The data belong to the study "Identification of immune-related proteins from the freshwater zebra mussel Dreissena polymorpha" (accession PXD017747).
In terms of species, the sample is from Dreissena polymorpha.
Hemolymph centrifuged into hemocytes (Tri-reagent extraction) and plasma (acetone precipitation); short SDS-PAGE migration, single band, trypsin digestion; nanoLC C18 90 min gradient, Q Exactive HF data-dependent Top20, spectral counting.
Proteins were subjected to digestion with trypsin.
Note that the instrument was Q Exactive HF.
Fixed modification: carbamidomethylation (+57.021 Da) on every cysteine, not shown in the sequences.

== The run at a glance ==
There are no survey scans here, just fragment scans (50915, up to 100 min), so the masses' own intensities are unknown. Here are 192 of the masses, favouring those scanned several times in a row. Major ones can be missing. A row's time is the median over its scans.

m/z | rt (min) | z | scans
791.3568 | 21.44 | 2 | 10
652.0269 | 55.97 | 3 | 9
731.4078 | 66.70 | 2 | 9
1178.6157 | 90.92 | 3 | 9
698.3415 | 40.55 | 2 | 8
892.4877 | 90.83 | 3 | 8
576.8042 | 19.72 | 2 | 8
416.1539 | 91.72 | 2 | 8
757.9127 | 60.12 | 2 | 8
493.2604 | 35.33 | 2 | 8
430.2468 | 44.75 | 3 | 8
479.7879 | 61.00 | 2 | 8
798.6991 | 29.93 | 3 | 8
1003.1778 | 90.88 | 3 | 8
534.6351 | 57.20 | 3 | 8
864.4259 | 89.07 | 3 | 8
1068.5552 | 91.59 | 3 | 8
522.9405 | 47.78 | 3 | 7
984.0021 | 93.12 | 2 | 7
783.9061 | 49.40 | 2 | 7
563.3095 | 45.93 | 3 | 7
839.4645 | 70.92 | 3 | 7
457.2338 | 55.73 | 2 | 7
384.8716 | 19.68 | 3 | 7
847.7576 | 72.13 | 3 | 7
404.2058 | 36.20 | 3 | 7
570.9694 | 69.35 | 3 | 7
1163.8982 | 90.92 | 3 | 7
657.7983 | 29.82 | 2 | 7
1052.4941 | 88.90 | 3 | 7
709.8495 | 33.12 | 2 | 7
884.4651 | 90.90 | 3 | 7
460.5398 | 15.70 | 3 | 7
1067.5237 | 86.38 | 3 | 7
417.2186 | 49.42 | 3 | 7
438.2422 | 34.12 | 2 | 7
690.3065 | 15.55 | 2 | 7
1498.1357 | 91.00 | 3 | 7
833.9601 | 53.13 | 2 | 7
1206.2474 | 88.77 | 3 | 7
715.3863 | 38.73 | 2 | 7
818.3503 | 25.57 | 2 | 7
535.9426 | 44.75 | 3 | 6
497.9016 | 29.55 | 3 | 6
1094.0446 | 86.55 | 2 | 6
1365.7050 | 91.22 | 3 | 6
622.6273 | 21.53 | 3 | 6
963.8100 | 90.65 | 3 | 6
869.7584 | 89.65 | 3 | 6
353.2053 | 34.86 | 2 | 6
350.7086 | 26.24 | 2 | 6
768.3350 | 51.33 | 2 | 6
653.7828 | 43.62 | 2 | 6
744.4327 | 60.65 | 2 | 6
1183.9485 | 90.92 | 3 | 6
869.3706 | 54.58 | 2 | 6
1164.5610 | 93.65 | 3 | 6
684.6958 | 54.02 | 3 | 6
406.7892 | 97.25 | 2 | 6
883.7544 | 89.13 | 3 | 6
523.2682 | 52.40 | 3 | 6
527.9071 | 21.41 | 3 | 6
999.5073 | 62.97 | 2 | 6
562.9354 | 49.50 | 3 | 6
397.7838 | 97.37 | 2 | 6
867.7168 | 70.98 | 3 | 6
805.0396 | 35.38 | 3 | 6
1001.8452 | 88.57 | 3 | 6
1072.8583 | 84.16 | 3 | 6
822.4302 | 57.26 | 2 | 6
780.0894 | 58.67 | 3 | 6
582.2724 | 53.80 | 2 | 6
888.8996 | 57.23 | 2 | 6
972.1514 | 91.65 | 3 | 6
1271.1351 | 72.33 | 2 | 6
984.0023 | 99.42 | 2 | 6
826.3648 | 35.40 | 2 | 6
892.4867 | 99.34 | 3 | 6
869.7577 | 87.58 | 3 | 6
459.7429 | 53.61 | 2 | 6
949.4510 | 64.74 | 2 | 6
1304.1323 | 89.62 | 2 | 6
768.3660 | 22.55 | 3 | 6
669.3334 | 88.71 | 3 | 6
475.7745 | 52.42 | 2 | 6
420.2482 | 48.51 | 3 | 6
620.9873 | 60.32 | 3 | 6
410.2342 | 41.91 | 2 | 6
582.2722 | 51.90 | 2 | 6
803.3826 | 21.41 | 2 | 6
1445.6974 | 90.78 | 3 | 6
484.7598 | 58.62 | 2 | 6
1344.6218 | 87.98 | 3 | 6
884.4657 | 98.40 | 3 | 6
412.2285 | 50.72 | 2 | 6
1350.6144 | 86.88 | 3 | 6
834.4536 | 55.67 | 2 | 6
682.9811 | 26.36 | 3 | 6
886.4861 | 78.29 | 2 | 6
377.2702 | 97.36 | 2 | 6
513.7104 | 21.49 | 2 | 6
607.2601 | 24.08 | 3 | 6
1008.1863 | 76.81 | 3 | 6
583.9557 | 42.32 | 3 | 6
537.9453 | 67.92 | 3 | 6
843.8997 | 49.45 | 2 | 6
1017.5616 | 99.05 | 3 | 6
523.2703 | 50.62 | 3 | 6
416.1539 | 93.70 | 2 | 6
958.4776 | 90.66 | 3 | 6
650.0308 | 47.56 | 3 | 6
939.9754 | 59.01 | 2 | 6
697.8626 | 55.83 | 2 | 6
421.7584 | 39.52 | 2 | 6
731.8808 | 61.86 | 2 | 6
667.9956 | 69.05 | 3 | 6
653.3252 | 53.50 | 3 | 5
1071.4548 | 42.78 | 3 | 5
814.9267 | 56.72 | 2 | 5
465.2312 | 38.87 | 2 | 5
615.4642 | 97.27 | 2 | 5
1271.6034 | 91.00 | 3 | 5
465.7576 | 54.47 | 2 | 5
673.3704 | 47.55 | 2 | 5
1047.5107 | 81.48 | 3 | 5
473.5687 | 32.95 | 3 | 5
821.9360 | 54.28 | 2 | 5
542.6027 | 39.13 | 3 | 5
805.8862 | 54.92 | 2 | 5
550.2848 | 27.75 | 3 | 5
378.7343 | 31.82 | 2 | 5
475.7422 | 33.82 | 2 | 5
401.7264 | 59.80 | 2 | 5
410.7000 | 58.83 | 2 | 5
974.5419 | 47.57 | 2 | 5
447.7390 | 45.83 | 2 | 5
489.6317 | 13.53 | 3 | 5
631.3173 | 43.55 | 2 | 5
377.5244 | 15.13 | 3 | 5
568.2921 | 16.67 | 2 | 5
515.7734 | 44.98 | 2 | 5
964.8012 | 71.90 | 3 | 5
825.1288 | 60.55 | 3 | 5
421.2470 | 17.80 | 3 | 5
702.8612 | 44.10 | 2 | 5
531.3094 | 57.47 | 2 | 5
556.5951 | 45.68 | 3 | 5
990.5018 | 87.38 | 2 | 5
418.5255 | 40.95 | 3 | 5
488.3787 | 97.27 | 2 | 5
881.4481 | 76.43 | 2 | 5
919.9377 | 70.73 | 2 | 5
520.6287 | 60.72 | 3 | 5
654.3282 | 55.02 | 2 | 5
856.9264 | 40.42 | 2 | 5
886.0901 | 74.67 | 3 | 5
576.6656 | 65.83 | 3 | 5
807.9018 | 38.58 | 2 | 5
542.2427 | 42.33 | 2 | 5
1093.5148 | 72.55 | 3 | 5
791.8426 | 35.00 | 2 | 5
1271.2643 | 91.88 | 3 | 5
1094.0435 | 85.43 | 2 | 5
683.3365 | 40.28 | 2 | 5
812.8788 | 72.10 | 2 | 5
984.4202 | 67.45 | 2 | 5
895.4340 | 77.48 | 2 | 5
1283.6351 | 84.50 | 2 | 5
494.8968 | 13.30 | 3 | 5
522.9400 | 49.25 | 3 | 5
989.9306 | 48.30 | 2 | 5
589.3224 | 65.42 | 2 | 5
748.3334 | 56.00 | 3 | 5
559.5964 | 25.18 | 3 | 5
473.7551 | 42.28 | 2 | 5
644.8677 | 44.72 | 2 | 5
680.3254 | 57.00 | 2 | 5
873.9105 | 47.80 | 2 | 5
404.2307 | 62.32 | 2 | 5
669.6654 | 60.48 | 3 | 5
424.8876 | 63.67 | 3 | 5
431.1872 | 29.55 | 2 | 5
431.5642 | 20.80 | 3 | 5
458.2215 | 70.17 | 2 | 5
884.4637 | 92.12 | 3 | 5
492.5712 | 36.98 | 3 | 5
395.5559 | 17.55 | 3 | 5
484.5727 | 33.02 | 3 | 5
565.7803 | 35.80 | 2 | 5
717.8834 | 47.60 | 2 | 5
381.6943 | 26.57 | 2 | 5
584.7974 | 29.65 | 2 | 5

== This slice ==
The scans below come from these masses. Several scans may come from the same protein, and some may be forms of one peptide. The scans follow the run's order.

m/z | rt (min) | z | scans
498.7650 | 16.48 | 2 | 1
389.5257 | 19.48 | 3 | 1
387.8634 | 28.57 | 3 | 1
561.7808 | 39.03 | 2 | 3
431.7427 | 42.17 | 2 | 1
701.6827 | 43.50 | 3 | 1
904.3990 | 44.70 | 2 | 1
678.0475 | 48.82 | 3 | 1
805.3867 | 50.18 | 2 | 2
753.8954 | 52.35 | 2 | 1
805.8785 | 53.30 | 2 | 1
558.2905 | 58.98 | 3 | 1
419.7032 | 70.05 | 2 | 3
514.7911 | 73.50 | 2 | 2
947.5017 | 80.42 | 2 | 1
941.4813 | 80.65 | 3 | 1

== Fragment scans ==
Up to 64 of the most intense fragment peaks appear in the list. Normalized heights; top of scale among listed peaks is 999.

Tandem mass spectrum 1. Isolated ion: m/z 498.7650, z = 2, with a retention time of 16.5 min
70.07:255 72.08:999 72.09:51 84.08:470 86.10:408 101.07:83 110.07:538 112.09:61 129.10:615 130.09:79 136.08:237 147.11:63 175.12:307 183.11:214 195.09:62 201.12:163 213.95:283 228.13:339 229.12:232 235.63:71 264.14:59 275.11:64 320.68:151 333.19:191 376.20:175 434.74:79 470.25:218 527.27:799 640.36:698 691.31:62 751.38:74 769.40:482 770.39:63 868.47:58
Suggested sequence: GAVELGHSAR
Reliability: 99%
Explained peaks:
ion	m/z
y1	175.12
y3	333.19
y4	470.25
y5	527.27
y5(2+)	264.14
y6	640.36
y6(2+)	320.68
y7	769.40
y8	868.47
y8(2+)	434.74
b3	228.13
b8	751.38
b8(2+)	376.20
a2	101.07
internal-GH	195.09
internal-VE-CO	201.12
internal-VE	229.12
imm. V	72.08
imm. L/I	86.10
imm. H	110.07
imm. R-NH3	112.09

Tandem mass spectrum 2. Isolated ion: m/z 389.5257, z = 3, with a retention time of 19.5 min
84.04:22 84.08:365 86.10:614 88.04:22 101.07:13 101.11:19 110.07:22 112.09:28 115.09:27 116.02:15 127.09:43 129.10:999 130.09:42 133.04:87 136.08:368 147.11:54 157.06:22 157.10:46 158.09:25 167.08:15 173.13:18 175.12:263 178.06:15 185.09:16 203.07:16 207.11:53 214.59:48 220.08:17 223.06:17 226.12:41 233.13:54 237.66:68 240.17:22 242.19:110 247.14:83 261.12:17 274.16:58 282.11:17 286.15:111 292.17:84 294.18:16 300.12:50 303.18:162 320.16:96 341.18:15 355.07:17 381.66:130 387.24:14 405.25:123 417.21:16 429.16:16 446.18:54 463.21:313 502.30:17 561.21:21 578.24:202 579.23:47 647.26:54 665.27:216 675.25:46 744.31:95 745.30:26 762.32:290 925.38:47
Suggested sequence: LKYPSDCQR
Reliability: 99%
Explained peaks:
ion	m/z
y1	175.12
y2	303.18
y3	463.21
y4	578.24
y5	665.27
y6	762.32
y6(2+)	381.66
y7	925.38
b2	242.19
b3	405.25
b4	502.30
y1-NH3	158.09
y2-NH3	286.15
y3-NH3	446.18
y4-NH3	561.21
y5-H2O	647.26
y6-H2O	744.31
y6-NH3	745.30
b3-H2O	387.24
internal-PS-CO	157.10
internal-PS-H2O	167.08
internal-PS	185.09
internal-SD	203.07
internal-YP-CO	233.13
internal-YP	261.12
internal-PSD-H2O	282.11
internal-KY	292.17
internal-PSD	300.12
imm. Q-NH3	84.04
imm. K-NH3	84.08
imm. L/I	86.10
imm. D	88.04
imm. Q	101.07
imm. K	101.11
imm. R-NH3	112.09
imm. C(cam)	133.04
imm. Y	136.08

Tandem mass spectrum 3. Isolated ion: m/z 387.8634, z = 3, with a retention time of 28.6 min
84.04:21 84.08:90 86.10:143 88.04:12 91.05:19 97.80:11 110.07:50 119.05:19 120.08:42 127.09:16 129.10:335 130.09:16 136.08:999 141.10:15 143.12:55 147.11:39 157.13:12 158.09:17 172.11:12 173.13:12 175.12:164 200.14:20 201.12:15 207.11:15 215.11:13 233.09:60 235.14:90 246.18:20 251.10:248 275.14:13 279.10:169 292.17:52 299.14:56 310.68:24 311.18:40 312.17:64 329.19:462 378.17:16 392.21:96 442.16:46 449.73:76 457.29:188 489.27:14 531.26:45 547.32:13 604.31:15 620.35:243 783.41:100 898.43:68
Suggested sequence: YDVYLLSCK selected as M+1
Reliability: 80%
Explained peaks:
ion	m/z
y1	147.11
y5	620.35
y5(2+)	310.68
y6	783.41
y6(2+)	392.21
b2	279.10
b3	378.17
y1-H2O	129.10
y1-NH3	130.09
a2	251.10
internal-LS-CO	173.13
internal-LS	201.12
imm. K-NH3	84.08
imm. L/I	86.10
imm. D	88.04
imm. Y	136.08
y5(2+) M+1	311.18

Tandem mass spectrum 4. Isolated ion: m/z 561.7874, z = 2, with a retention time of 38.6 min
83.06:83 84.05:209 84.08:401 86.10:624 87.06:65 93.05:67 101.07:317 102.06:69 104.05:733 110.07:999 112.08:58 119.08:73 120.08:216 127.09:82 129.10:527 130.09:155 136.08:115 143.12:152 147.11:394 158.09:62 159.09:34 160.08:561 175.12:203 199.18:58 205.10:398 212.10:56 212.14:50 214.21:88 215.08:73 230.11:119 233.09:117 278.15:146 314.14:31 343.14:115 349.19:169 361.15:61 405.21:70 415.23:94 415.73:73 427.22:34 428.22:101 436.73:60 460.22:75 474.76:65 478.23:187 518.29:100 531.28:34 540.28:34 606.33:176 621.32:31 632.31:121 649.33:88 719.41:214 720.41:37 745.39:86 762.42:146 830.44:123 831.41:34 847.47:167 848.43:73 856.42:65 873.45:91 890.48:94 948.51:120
Suggested sequence: unidentified

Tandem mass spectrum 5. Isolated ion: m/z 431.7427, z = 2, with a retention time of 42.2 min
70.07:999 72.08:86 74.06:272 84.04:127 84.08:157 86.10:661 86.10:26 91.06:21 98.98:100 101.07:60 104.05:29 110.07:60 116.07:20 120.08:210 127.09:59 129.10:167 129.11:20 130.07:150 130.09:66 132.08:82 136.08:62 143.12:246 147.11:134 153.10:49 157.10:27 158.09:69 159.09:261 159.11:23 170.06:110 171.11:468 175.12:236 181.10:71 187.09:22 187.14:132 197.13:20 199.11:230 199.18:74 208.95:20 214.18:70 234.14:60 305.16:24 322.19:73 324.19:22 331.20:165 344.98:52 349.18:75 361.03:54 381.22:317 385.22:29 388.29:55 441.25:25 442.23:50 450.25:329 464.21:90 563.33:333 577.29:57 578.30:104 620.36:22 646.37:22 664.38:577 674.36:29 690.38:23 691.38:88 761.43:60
Suggested sequence: TPTIQFR
Reliability: 99%
Explained peaks:
ion	m/z
y1	175.12
y2	322.19
y3	450.25
y4	563.33
y5	664.38
y6	761.43
y6(2+)	381.22
b2	199.11
y1-NH3	158.09
y2-NH3	305.16
b2-H2O	181.10
a1	74.06
a2	171.11
imm. P	70.07
imm. Q-NH3	84.04
imm. L/I	86.10
imm. Q	101.07
imm. F	120.08
imm. R	129.11

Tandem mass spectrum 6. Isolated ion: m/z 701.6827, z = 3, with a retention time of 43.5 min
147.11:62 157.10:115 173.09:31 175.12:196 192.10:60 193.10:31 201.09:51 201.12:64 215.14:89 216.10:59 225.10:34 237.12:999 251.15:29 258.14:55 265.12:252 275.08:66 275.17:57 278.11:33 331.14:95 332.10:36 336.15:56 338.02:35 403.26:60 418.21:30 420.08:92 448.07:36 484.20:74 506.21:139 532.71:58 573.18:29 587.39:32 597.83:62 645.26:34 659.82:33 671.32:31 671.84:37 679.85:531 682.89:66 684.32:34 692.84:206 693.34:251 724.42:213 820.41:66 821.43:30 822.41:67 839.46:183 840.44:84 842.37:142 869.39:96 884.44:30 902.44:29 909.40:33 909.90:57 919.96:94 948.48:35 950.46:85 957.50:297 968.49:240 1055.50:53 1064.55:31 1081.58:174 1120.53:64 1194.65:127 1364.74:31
Suggested sequence: TYAENCGLIIEN[+0.9840]GRNHLK
Reliability: 95%
Explained peaks:
ion	m/z
y1	147.11
y6	724.42
y7	839.46
y8	968.49
y9	1081.58
y10	1194.65
y10(2+)	597.83
y12	1364.74
y12(2+)	682.89
y15(2+)	884.44
y16(2+)	919.96
b2	265.12
b3	336.15
y7-NH3	822.41
y9-NH3	1064.55
a2	237.12
internal-AE-CO	173.09
internal-AE	201.09
internal-HL	251.15
internal-NC	275.08
internal-CGL	331.14
internal-NCG	332.10

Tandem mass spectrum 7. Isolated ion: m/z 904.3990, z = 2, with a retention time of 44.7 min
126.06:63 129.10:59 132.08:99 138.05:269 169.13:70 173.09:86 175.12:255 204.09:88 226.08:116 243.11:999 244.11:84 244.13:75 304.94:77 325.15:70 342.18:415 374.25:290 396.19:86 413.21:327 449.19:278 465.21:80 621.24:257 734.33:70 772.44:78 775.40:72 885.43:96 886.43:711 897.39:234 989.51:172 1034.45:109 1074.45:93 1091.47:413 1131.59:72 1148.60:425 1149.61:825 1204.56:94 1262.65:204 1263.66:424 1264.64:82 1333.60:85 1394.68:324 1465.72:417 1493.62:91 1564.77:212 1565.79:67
Suggested sequence: TAAACELGHYIGDNCR
Reliability: 99%
Explained peaks:
ion	m/z
y1	175.12
y3	449.19
y5	621.24
y6	734.33
y7	897.39
y8	1034.45
y9	1091.47
y10	1204.56
y11	1333.60
y12	1493.62
b2	173.09
b3	244.13
b10	1074.45

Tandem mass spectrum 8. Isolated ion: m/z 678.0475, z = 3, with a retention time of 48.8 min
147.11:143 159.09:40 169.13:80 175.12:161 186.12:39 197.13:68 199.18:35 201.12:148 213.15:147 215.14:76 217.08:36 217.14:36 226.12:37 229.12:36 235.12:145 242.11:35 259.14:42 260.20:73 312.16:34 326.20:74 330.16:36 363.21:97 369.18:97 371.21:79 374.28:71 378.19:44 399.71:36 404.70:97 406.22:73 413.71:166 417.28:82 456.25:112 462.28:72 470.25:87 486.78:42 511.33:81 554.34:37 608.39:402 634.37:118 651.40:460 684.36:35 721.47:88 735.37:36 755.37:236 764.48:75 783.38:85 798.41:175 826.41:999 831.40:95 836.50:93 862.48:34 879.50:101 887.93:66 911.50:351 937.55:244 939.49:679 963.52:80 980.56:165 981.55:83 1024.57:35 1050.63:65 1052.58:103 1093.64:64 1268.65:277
Suggested sequence: VRDPETGAIITDIPHK[+43.0058]VK
Reliability: 85%
Explained peaks:
ion	m/z
y1	147.11
y3	417.28
y4	554.34
y5	651.40
y5(2+)	326.20
y6	764.48
y7	879.50
y8	980.56
y9	1093.64
b3	371.21
b7	755.37
b7(2+)	378.19
b8	826.41
b8(2+)	413.71
b9	939.49
b9(2+)	470.25
b10	1052.58
b12	1268.65
y5-NH3	634.37
y7-NH3	862.48
y8-NH3	963.52
b4-NH3(2+)	226.12
b7-H2O(2+)	369.18
b8-H2O(2+)	404.70
a8	798.41
a9	911.50
a10	1024.57
internal-IT-H2O	197.13
internal-DI-CO	201.12
internal-IT	215.14
internal-TD	217.08
internal-DI	229.12
internal-PH	235.12
internal-ITD-H2O	312.16
internal-ITD	330.16
internal-PHK[+43.0058]	406.22

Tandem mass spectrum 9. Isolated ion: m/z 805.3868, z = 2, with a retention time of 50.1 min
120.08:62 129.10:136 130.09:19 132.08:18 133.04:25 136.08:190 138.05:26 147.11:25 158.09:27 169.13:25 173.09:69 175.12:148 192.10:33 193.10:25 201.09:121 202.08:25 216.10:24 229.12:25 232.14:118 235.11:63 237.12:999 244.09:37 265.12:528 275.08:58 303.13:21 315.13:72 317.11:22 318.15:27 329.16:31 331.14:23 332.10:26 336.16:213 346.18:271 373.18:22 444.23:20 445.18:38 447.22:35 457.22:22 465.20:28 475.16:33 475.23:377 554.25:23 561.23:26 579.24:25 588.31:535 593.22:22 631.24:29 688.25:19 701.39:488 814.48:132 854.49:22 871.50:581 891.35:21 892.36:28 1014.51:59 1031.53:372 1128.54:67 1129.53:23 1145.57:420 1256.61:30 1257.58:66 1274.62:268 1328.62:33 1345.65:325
Against scan 6, the neutral mass is about 493.27 Da lighter. Recurring here: scan 6's b2 and b3. Moved by the same mass: scan 6's y8 to 475.23 (y4 here), y9 to 588.31 (y5 here), y10 to 701.39 (y6 here).
Suggested sequence: TYAENCGLIIENGR
Reliability: 99%
Explained peaks:
ion	m/z
y1	175.12
y2	232.14
y3	346.18
y4	475.23
y5	588.31
y6	701.39
y7	814.48
y8	871.50
y9	1031.53
y10	1145.57
y11	1274.62
y12	1345.65
b2	265.12
b3	336.16
b4	465.20
b5	579.24
y1-NH3	158.09
y3-NH3	329.16
y4-H2O	457.22
y9-NH3	1014.51
y10-NH3	1128.54
y11-H2O	1256.61
y11-NH3	1257.58
y12-NH3	1328.62
b3-H2O	318.15
b5-H2O	561.23
b8-NH3	892.36
a2	237.12
internal-AE-CO	173.09
internal-AE	201.09
internal-EN-CO	216.10
internal-YA	235.11
internal-EN	244.09
internal-NC	275.08
internal-AEN	315.13
internal-CGL	331.14
internal-NCG	332.10
internal-CGLI	444.23
internal-AENC	475.16
imm. C(cam)	133.04
imm. Y	136.08

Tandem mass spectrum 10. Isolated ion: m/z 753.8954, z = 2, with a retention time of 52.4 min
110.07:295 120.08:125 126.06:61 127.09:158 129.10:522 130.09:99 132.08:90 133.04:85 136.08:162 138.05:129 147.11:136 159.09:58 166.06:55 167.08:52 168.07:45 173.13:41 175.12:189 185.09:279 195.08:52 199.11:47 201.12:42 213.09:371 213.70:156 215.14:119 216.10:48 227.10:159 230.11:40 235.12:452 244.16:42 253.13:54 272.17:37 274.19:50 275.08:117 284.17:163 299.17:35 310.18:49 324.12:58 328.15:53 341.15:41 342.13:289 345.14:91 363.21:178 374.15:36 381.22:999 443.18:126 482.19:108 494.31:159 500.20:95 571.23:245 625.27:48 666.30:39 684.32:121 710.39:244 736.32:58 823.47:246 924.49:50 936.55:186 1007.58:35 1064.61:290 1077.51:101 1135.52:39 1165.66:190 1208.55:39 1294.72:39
Suggested sequence: DPETGAIITDIPHK
Reliability: 99%
Explained peaks:
ion	m/z
y1	147.11
y2	284.17
y3	381.22
y4	494.31
y7	823.47
y8	936.55
y9	1007.58
y10	1064.61
y11	1165.66
b2	213.09
b3	342.13
b4	443.18
b5	500.20
b6	571.23
b7	684.32
y1-H2O	129.10
y1-NH3	130.09
y3-H2O	363.21
b2-H2O	195.08
b3-H2O	324.12
b5-H2O	482.19
a2	185.09
internal-PE-CO	199.11
internal-IT	215.14
internal-PE	227.10
internal-TGA	230.11
internal-PH	235.12
internal-PET	328.15
imm. H	110.07

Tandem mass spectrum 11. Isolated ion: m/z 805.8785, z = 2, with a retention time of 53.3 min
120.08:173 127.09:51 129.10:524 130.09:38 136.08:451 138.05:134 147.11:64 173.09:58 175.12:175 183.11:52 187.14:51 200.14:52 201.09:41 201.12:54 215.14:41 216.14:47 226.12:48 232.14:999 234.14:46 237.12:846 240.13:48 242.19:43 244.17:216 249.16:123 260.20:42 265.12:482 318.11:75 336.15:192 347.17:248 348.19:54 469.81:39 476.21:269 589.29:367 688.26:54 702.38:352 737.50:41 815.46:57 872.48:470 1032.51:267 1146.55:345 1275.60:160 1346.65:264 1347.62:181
Against scan 9, this peptide measures about 0.98 Da heavier. The peaks in common include that scan's b2, b3, y1 and y2. Moved by the same mass: that scan's y3 to 347.17, y4 to 476.21, y5 to 589.29, y6 to 702.38, y7 to 815.46.
Suggested sequence: TYAENCGLIIEN[+0.9840]GR
Reliability: 99%
Explained peaks:
ion	m/z
y1	175.12
y2	232.14
y3	347.17
y4	476.21
y5	589.29
y6	702.38
y7	815.46
y8	872.48
y9	1032.51
y10	1146.55
y11	1275.60
y12	1346.65
b2	265.12
b3	336.15
a2	237.12
internal-AE-CO	173.09
internal-AE	201.09
imm. Y	136.08

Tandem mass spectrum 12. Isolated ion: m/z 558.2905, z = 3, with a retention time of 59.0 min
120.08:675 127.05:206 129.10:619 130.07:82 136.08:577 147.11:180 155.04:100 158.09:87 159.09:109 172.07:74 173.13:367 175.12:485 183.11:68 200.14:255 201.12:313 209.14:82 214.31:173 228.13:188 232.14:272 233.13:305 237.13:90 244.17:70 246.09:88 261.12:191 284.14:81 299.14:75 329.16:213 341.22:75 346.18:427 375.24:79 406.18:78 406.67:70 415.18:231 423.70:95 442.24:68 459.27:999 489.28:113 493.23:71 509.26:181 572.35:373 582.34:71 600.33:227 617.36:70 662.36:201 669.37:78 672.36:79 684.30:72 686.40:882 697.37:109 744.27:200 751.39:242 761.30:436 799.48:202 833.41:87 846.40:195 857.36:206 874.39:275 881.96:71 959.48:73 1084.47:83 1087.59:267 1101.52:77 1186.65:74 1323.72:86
Suggested sequence: GNGTCRDIINILNGR
Reliability: 99%
Explained peaks:
ion	m/z
y1	175.12
y2	232.14
y3	346.18
y4	459.27
y5	572.35
y6	686.40
y7	799.48
y11(2+)	672.36
y13(2+)	751.39
b2	172.07
b7	761.30
b8	874.39
b10	1101.52
y1-NH3	158.09
y3-NH3	329.16
y4-NH3	442.24
y6-NH3	669.37
b2-NH3	155.04
b7-NH3	744.27
b8-NH3	857.36
b10-NH3	1084.47
internal-IN-CO	200.14
internal-IN	228.13
internal-IIN	341.22

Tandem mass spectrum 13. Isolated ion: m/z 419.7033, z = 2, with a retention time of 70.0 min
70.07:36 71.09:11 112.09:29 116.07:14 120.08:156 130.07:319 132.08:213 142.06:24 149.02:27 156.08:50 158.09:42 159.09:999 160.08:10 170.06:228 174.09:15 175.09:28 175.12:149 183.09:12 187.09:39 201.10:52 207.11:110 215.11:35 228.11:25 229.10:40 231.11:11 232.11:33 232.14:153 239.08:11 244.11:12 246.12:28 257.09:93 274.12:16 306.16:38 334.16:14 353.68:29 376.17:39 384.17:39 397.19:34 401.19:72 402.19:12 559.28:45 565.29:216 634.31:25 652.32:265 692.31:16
Suggested sequence: no confident match

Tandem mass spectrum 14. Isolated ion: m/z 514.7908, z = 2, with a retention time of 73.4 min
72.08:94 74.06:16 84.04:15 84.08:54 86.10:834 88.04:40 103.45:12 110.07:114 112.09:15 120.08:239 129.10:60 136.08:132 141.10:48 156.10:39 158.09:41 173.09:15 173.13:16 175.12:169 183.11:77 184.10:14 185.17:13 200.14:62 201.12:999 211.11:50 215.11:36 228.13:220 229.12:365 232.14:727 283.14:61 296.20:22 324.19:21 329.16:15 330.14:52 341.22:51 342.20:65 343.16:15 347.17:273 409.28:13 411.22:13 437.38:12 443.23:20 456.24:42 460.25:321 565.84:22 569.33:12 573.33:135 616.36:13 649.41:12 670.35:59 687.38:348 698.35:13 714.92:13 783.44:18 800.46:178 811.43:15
Suggested sequence: DIINILN[+0.9840]GR
Reliability: 99%
Explained peaks:
ion	m/z
y1	175.12
y2	232.14
y3	347.17
y4	460.25
y5	573.33
y6	687.38
y7	800.46
b2	229.12
b3	342.20
b4	456.24
b5	569.33
y1-NH3	158.09
y2-NH3	215.11
y3-H2O	329.16
y3-NH3	330.14
y4-NH3	443.23
y6-NH3	670.35
y7-NH3	783.44
b2-H2O	211.11
b3-H2O	324.19
a1	88.04
a2	201.12
internal-IN-CO	200.14
internal-IN	228.13
internal-IIN	341.22
imm. L/I	86.10
imm. R-NH3	112.09

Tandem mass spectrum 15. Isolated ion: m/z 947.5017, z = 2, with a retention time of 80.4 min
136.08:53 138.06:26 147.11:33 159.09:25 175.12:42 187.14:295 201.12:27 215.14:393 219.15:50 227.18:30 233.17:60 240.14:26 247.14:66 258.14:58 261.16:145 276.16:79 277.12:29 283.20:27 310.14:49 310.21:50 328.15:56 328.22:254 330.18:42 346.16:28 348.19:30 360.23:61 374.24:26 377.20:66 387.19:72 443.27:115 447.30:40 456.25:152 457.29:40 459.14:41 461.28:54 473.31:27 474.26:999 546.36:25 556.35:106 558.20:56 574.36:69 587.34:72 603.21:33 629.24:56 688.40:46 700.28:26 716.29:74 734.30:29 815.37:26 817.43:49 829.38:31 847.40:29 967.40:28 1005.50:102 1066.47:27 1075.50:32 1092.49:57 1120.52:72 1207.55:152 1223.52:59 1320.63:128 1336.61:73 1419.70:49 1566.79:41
Suggested sequence: unidentified

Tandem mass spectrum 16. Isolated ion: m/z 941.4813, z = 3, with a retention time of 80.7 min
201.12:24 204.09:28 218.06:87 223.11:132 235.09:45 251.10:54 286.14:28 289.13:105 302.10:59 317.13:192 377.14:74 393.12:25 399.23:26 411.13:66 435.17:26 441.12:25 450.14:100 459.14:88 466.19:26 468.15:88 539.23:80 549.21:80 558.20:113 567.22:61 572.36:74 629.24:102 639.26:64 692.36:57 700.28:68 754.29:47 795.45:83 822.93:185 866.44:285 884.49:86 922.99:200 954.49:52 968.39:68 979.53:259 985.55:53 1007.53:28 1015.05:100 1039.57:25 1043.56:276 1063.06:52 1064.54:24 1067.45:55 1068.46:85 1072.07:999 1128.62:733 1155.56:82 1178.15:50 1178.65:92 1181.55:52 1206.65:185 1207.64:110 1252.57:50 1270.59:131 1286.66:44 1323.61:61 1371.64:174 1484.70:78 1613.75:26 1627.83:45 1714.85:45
Suggested sequence: SYCGVLGGALLSPVSQSMATAAEGALRR
Reliability: 40%
Explained peaks:
ion	m/z
y5	572.36
y16(2+)	822.93
y17(2+)	866.44
y18(2+)	922.99
y19(2+)	979.53
y20(2+)	1015.05
y21(2+)	1043.56
y22(2+)	1072.07
y23(2+)	1128.62
y24(2+)	1178.15
y25(2+)	1206.65
b2	251.10
b3	411.13
b4	468.15
b5	567.22
y16-NH3	1627.83
y17-NH3	1714.85
y22-H2O(2+)	1063.06
b3-H2O	393.12
b4-H2O	450.14
b5-H2O	549.21
a2	223.11
a5	539.23
internal-LS	201.12
internal-CG	218.06
internal-CGV	317.13
y24(2+) M+1	1178.65

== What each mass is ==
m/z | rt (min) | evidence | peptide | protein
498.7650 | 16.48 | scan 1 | GAVELGHSAR | Uncharacterized protein (A0A9D4KIX5)
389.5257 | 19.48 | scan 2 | LKYPSDCQR | Uncharacterized protein (A0A9D4ME16)
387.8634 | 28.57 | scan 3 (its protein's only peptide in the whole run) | YDVYLLSCK selected as M+1 (uncertain) | Reverse transcriptase zinc-binding domain-containing protein (A0A9D4K2Y9), if the peptide is right (rests on one peptide)
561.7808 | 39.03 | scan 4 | unassigned | -
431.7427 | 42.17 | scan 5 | TPTIQFR | C1q domain-containing protein (A0A9D4G9X7)
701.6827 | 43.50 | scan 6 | TYAENCGLIIEN[+0.9840]GRNHLK | Uncharacterized protein (A0A9D4ME16)
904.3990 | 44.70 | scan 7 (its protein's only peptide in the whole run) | TAAACELGHYIGDNCR | Uncharacterized protein (A0A9D4CJS7) (rests on one peptide)
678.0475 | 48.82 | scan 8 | VRDPETGAIITDIPHK[+43.0058]VK | Uncharacterized protein (A0A9D4ME16)
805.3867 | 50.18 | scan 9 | TYAENCGLIIENGR | Uncharacterized protein (A0A9D4ME16)
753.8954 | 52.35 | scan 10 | DPETGAIITDIPHK | Uncharacterized protein (A0A9D4ME16)
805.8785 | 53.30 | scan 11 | TYAENCGLIIEN[+0.9840]GR | Uncharacterized protein (A0A9D4ME16)
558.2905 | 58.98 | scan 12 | GNGTCRDIINILNGR | Uncharacterized protein (A0A9D4ME16)
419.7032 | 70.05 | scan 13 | unassigned | -
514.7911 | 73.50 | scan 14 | DIINILN[+0.9840]GR | Uncharacterized protein (A0A9D4ME16)
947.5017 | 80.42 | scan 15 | unassigned | -
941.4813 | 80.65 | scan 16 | SYCGVLGGALLSPVSQSMATAAEGALRR (only a guess) | -

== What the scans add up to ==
- Scans 2, 6, 8, 9, 10, 11, 12 and 14: 7 peptides of Uncharacterized protein (DPMN_037781, A0A9D4ME16). These scans cover residues 50-58 and 63-113 of its 133 residues.